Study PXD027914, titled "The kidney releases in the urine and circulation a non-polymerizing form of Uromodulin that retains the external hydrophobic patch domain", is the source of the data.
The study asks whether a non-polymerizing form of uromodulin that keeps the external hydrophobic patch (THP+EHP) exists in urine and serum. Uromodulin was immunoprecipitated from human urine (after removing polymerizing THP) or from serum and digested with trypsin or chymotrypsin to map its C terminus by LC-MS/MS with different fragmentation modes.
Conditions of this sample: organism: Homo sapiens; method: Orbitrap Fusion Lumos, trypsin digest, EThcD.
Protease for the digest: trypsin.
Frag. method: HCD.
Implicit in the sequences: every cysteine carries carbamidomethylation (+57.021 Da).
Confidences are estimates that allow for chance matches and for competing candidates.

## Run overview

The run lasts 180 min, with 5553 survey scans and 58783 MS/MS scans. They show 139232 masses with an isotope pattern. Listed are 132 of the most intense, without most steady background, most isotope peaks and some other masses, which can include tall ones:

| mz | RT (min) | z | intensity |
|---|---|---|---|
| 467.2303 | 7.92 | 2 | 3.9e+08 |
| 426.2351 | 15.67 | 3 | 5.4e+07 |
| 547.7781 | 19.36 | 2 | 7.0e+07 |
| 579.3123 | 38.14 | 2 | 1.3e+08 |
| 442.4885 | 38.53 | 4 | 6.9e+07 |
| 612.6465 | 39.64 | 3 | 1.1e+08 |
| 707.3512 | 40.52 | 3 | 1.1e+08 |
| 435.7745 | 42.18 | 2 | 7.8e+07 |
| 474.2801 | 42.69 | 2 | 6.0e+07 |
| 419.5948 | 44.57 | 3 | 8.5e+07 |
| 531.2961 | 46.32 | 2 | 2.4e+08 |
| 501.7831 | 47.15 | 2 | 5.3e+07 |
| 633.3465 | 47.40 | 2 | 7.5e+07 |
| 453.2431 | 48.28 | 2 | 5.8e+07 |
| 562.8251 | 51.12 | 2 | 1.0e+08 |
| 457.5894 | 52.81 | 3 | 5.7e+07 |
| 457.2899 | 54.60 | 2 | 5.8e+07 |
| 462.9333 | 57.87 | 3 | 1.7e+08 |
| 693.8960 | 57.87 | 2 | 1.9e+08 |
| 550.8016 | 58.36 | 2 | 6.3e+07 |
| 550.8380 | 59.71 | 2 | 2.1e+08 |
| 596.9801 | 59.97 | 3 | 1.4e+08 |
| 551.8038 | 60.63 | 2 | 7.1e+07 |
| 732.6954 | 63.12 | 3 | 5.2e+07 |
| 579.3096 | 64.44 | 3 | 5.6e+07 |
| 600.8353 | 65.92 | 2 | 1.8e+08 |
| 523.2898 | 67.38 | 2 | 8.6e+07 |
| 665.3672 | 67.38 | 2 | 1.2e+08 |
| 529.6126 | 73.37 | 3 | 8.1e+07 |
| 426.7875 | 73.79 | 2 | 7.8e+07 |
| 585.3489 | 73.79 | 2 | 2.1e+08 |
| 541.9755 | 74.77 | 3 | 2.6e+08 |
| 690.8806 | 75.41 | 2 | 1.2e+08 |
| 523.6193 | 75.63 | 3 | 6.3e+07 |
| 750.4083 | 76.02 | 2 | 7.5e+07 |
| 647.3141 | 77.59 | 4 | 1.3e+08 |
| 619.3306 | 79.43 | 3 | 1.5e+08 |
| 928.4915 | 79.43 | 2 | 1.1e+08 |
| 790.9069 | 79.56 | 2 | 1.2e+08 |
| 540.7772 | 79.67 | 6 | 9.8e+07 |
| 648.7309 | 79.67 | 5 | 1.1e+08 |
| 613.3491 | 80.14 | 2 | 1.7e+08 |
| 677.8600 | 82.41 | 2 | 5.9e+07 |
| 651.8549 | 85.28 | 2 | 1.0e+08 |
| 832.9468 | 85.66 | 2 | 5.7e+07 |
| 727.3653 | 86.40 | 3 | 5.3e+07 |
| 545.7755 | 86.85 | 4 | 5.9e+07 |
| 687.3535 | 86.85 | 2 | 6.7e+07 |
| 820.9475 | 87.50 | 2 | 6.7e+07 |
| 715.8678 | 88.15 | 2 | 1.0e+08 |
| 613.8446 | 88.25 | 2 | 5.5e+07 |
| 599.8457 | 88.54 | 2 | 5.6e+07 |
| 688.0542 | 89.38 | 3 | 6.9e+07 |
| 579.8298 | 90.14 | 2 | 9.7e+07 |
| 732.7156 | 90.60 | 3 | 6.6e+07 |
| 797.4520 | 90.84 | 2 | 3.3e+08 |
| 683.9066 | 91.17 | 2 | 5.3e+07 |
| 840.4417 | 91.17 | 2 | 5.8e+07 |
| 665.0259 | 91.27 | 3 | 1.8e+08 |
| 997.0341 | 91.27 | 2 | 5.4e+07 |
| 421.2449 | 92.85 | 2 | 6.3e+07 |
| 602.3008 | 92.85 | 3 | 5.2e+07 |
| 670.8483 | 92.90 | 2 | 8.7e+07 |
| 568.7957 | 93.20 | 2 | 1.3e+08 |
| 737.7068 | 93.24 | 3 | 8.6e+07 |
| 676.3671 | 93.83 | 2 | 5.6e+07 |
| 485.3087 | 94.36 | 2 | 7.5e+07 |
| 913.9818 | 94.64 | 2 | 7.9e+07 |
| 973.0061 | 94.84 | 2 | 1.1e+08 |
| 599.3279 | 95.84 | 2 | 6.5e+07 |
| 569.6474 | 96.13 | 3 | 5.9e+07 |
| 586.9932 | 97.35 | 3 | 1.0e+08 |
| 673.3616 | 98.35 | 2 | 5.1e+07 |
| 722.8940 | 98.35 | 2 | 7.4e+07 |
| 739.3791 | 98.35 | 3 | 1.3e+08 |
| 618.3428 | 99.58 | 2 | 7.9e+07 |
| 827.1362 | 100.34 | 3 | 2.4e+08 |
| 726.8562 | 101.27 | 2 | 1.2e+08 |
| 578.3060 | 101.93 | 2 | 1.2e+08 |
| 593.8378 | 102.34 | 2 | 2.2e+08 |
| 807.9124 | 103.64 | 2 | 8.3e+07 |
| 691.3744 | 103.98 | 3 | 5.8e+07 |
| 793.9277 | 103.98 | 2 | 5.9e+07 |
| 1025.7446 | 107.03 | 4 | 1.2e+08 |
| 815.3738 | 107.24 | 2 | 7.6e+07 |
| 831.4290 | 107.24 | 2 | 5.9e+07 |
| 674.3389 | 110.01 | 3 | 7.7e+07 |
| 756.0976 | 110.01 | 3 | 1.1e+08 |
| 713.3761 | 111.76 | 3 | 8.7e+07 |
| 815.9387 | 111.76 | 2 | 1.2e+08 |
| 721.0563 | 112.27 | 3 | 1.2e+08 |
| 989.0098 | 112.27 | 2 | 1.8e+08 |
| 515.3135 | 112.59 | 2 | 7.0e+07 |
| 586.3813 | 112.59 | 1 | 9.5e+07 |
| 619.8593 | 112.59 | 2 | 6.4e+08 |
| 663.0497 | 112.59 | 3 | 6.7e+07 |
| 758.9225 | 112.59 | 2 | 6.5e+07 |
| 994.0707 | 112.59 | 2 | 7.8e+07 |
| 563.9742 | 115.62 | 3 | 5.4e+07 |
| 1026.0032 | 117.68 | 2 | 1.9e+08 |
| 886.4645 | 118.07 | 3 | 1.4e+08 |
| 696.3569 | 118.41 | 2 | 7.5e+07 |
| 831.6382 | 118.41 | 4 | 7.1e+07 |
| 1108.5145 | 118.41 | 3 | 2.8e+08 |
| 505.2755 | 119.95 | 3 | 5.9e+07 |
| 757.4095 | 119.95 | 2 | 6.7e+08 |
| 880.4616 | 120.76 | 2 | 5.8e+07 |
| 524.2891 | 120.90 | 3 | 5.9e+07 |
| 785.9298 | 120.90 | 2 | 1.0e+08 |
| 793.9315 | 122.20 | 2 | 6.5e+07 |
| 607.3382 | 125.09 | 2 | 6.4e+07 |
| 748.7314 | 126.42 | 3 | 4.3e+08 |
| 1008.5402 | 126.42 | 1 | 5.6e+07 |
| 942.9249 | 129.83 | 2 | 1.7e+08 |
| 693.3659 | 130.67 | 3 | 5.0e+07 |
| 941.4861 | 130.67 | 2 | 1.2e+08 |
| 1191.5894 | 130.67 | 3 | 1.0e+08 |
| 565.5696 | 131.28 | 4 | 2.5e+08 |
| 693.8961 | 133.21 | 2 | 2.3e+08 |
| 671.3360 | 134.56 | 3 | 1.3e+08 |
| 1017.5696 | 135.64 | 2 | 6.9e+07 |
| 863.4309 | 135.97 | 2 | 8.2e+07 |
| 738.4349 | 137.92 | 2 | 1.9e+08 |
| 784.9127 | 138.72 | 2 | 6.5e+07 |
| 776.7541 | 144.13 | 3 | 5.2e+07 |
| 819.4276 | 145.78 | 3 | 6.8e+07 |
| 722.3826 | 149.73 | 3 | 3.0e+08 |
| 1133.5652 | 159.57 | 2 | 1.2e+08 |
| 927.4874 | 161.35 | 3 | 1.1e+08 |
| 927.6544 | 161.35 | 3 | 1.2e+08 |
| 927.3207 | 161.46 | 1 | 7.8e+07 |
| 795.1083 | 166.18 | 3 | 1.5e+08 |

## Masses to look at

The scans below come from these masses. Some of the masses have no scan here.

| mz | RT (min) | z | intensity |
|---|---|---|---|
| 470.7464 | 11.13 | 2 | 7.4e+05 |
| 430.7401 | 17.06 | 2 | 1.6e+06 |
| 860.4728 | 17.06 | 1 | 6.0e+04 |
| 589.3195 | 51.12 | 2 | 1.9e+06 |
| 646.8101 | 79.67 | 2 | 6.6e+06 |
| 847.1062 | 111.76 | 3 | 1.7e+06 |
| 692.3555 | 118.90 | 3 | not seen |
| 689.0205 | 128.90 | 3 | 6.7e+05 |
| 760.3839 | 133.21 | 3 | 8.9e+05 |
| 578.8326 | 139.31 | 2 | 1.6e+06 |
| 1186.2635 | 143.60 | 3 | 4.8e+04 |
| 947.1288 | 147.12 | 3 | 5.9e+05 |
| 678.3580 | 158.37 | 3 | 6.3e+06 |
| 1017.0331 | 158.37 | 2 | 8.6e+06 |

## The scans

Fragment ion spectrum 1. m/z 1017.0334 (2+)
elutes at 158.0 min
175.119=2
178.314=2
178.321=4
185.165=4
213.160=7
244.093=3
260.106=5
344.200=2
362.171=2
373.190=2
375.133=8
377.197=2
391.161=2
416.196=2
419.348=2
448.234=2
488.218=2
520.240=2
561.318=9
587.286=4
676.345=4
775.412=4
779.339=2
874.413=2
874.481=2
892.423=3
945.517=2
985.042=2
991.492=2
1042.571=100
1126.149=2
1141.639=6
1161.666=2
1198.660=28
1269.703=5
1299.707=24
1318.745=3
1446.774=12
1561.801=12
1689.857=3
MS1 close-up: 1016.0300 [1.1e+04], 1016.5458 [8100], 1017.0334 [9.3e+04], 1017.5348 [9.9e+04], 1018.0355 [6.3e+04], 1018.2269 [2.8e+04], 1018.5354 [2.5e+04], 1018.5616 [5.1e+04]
Identified fragments: y1 (175.119) | y3 (377.197) | y4 (448.234) | y5 (561.318) | y6 (676.345) | y7 (775.412) | y8 (874.481) | y9 (945.517) | y10 (1042.571) | y11 (1141.639) | y12 (1198.660) | y13 (1299.707) | y14 (1446.774) | y15 (1561.801) | y16 (1689.857) | b2 (213.160) | b3 (344.200) | b5 (587.286) | b8 (892.423) | b9 (991.492) | b8-H2O (874.413) | a2 (185.165) | internal QD (244.093) | internal MQ (260.106) | internal LMQ (373.190) | internal MQD (375.133) | internal QDF (391.161) | internal LMQD (488.218)
Interpretation: VLMQDFTGVPAVVDLAAMR [99%]

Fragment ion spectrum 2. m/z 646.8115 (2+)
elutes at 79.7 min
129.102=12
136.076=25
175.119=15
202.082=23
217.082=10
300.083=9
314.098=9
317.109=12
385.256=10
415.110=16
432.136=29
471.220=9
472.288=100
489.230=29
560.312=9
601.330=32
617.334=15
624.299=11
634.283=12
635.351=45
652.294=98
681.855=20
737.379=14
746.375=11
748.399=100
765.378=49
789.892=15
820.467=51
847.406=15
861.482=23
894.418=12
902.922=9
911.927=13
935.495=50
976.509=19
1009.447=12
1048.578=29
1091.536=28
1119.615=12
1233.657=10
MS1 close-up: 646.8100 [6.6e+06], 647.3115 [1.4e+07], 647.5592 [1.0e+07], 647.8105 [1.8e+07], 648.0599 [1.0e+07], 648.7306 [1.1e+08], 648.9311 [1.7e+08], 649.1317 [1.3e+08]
Identified fragments: y1 (175.119) | y3 (385.256) | y4 (472.288) | y5 (601.330) | y6 (748.399) | y7 (861.482) | y8 (976.509) | y9 (1091.536) | b2 (202.082) | b3 (317.109) | b4 (432.136) | b3-NH3 (300.083) | b4-NH3 (415.110) | internal ES (217.082)
Interpretation: SNDDIFESPLR [99%]

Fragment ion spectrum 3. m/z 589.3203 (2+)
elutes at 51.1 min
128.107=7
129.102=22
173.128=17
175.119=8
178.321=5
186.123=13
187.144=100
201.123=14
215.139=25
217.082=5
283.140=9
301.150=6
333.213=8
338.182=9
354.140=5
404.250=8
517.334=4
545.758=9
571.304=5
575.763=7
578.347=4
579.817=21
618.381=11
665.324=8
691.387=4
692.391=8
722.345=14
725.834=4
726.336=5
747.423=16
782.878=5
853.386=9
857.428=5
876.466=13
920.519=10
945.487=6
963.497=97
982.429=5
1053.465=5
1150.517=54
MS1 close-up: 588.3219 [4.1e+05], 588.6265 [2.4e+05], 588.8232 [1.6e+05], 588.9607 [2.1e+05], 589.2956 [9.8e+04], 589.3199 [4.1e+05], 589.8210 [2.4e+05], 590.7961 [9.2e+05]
Identified fragments: y3 (333.213) | y4 (404.250) | y5 (517.334) | y6 (618.381) | y7 (747.423) | y8 (876.466) | y9 (963.497) | b2 (215.139) | y1-H2O (129.102) | y9-H2O (945.487) | a2 (187.144) | internal LS-CO (173.128) | internal LS (201.123) | internal SE (217.082)
Interpretation: TLSEETLASVK [99%]

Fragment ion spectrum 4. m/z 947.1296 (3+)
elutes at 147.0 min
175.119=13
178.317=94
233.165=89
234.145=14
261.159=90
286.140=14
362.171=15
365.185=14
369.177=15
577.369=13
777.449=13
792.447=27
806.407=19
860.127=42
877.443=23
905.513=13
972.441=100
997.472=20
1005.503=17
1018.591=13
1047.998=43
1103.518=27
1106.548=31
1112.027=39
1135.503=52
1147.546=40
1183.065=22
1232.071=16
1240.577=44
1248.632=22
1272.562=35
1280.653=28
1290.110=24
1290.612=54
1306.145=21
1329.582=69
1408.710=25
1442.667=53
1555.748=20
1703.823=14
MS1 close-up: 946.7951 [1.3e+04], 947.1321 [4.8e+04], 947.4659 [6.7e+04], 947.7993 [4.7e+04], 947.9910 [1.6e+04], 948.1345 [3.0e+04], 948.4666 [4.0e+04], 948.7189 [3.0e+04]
Identified fragments: y1 (175.119) | y8 (972.441) | y9 (1135.503) | y10 (1272.562) | y11 (1329.582) | y12 (1442.667) | y13 (1555.748) | y16++ (997.472) | y17++ (1047.998) | y18++ (1112.027) | y19++ (1147.546) | y20++ (1183.065) | y21++ (1240.577) | y22++ (1290.110) | b2 (261.159) | y18-NH3++ (1103.518) | y21-NH3++ (1232.071) | a2 (233.165) | internal VDA (286.140) | internal FVD (362.171) | y22++ isotope (1290.612)
Interpretation: LFVDAAQTYQFIIGHYPSSEYAYR [99%]

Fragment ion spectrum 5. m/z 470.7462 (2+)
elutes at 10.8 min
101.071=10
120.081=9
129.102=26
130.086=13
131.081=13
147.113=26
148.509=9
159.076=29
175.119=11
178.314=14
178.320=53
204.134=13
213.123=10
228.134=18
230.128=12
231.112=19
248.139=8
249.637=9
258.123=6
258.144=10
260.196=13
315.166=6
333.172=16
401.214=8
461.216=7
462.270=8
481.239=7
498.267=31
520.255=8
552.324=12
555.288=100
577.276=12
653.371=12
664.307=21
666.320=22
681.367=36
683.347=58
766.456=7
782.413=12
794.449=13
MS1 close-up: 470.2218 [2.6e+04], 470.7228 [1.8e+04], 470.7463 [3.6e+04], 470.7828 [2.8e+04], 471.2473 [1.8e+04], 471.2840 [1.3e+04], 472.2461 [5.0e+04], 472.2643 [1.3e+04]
Identified fragments: none made
Interpretation: none found

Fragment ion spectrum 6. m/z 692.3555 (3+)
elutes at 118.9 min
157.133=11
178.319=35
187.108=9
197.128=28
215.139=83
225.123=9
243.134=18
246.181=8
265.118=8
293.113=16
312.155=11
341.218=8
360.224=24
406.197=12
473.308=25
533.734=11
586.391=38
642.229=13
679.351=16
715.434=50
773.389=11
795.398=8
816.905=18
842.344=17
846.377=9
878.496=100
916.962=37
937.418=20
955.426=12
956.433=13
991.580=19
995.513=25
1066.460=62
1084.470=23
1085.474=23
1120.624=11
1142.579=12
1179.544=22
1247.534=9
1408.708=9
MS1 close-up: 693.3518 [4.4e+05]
Identified fragments: y2 (246.181) | y3 (360.224) | y4 (473.308) | y5 (586.391) | y6 (715.434) | y7 (878.496) | y8 (991.580) | y9 (1120.624) | y11 (1408.708) | y12++ (773.389) | y13++ (816.905) | y15++ (916.962) | b2 (243.134) | b8 (955.426) | b9 (1084.470) | b2-H2O (225.123) | b3-H2O (312.155) | b8-H2O (937.418) | b9-H2O (1066.460) | b9-H2O++ (533.734) | b10-H2O (1179.544) | a2 (215.139) | internal YE-CO (265.118) | internal YE (293.113) | internal LLN (341.218) | internal EIY (406.197) | b8 isotope (956.433) | b9 isotope (1085.474)
Interpretation: EISLSHCQEIYELLNVK [99%]

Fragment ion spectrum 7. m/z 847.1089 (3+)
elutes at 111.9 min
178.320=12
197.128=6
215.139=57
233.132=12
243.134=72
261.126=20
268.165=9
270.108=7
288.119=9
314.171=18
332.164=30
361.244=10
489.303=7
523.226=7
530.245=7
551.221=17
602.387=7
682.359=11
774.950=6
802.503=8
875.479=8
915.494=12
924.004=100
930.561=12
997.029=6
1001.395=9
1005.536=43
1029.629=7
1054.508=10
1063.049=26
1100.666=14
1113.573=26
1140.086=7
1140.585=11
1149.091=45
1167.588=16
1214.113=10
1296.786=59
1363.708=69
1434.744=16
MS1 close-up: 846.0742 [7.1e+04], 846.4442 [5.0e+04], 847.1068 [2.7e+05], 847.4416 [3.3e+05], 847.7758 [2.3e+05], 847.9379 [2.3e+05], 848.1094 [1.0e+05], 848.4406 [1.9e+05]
Identified fragments: y3 (361.244) | y4 (489.303) | y5 (602.387) | y7 (802.503) | y8 (930.561) | y9 (1029.629) | y10 (1100.666) | y12 (1296.786) | y16++ (875.479) | y17++ (924.004) | y18++ (1005.536) | y19++ (1063.049) | y20++ (1113.573) | y21++ (1149.091) | b2 (243.134) | b3 (314.171) | b5 (530.245) | y17-NH3++ (915.494) | y18-NH3++ (997.029) | y21-H2O++ (1140.086) | y21-NH3++ (1140.585) | a2 (215.139) | internal PV (197.128) | internal PVA (268.165) | internal ATD-H2O (270.108) | internal ATD (288.119) | internal PSDNH (551.221)
Interpretation: LEATDYPSDNHPVAVQSLLQTIK [99%]

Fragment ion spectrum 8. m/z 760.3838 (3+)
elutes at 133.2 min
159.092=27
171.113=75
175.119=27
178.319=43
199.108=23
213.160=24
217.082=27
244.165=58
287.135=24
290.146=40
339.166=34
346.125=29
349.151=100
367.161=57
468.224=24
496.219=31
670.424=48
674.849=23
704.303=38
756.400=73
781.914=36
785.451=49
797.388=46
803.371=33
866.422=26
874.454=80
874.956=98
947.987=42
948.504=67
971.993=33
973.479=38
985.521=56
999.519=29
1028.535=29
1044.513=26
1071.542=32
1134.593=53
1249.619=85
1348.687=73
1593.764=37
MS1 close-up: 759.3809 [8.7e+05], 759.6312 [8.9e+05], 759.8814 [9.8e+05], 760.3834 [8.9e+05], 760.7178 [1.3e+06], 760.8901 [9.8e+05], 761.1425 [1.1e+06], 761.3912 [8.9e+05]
Identified fragments: y2 (244.165) | y6 (670.424) | y7 (785.451) | y9 (1134.593) | y10 (1249.619) | y11 (1348.687) | y11++ (674.849) | y13++ (781.914) | y15++ (874.454) | y16++ (947.987) | b4-H2O (367.161) | internal GQT (287.135) | Imm-W (159.092) | y15++ isotope (874.956)
Interpretation: EGPTFGQTIVDWYDGLKQPK [99%]

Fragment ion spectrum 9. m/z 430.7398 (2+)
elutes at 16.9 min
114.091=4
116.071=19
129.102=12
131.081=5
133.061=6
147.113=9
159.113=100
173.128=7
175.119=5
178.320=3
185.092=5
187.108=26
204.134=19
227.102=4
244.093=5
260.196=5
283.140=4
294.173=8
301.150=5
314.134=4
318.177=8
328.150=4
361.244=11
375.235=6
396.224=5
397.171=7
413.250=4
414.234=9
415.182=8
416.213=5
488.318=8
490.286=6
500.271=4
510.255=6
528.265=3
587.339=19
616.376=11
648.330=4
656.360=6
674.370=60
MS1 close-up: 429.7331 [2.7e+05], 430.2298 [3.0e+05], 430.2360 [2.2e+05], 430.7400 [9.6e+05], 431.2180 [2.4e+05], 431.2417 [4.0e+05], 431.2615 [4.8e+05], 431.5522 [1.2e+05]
Identified fragments: y1 (147.113) | y2 (260.196) | y3 (361.244) | y4 (490.286) | y5 (587.339) | y5++ (294.173) | y6 (674.370) | b2 (187.108) | y1-H2O (129.102) | y6-H2O (656.360) | a2 (159.113) | internal SP (185.092) | internal PE (227.102) | internal SPE (314.134) | internal PET (328.150) | internal SPET (415.182)
Interpretation: SVSPETLK [99%]

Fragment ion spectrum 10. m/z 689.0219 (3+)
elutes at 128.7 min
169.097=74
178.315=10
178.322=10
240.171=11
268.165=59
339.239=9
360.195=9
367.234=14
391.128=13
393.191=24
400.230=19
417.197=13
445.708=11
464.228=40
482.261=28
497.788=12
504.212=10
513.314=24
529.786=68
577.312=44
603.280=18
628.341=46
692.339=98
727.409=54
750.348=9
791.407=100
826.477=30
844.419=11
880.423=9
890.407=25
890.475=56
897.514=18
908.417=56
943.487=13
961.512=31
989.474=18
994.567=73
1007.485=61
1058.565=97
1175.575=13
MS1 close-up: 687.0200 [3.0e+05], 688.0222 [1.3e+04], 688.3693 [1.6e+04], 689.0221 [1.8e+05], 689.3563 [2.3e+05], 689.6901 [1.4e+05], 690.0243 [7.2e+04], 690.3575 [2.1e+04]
Identified fragments: y3 (393.191) | y4 (464.228) | y5 (577.312) | y6 (692.339) | y7 (791.407) | y8 (890.475) | y9 (961.512) | y10 (1058.565) | y10++ (529.786) | b3 (360.195) | b5 (603.280) | b6 (750.348) | b8 (908.417) | b9 (1007.485) | b11 (1175.575) | y4-CH4SO (400.230) | y5-CH4SO (513.314) | y6-CH4SO (628.341) | y7-CH4SO (727.409) | y8-CH4SO (826.477) | y9-CH4SO (897.514) | y10-CH4SO (994.567) | y10-CH4SO++ (497.788) | y16-H2O++ (844.419) | b8-H2O (890.407) | b9-CH4SO (943.487) | b9-H2O (989.474) | a8 (880.423) | internal PA (169.097) | internal VPA (268.165) | internal VPAV (367.234) | internal M[+15.9949]QD (391.128) | internal PAVVD (482.261) | internal LM[+15.9949]QD (504.212)
Interpretation: VLM[+15.9949]QDFTGVPAVVDLAAM[+15.9949]R [99%]

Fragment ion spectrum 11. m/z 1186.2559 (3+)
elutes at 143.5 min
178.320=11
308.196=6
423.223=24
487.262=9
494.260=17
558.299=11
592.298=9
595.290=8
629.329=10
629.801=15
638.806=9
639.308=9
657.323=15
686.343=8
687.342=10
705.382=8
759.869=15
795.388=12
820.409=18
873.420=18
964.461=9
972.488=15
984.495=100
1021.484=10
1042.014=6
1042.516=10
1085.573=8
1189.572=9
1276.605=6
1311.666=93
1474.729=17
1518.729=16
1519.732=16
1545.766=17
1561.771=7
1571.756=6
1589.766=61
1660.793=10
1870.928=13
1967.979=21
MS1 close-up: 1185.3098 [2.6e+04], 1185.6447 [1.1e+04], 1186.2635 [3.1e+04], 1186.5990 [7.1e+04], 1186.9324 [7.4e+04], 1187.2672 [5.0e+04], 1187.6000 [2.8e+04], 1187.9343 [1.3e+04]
Identified fragments: y5 (487.262) | y6 (558.299) | y7 (687.342) | y8 (873.420) | y9 (972.488) | y10 (1085.573) | y12 (1311.666) | y13 (1474.729) | y14 (1545.766) | y15 (1660.793) | y17 (1870.928) | y18 (1967.979) | y18++ (984.495) | b5 (592.298) | b6 (705.382) | b7 (820.409) | b9 (964.461) | b10 (1021.484) | b12 (1189.572) | b12++ (595.290) | b13 (1276.605) | b13++ (638.806) | b15 (1518.729) | b15++ (759.869) | b16 (1589.766) | b16++ (795.388) | b21++ (1042.014) | b13-H2O++ (629.801) | b14-H2O++ (686.343) | b16-H2O (1571.756) | a16 (1561.771) | internal PPL (308.196) | internal PPLD (423.223) | internal PPLDA (494.260) | internal PPLDAY (657.323) | b13++ isotope (639.308) | b21++ isotope (1042.516) | b15 isotope (1519.732)
Interpretation: HAHFVLDGSGPASLEAPPLDAYPEIVWEAGPSAR [99%]

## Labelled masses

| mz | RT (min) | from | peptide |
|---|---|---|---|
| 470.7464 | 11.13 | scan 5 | unknown |
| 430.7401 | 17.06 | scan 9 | SVSPETLK |
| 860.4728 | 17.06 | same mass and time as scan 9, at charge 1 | SVSPETLK |
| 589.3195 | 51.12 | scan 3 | TLSEETLASVK |
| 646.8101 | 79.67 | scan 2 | SNDDIFESPLR |
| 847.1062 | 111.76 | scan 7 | LEATDYPSDNHPVAVQSLLQTIK |
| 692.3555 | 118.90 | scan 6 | EISLSHCQEIYELLNVK |
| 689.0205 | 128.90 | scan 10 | VLM[+15.9949]QDFTGVPAVVDLAAM[+15.9949]R |
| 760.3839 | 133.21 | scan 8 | EGPTFGQTIVDWYDGLKQPK |
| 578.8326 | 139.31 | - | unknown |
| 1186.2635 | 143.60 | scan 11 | HAHFVLDGSGPASLEAPPLDAYPEIVWEAGPSAR |
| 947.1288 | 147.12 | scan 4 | LFVDAAQTYQFIIGHYPSSEYAYR |
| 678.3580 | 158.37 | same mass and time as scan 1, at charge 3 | VLMQDFTGVPAVVDLAAMR |
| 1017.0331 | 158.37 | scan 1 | VLMQDFTGVPAVVDLAAMR |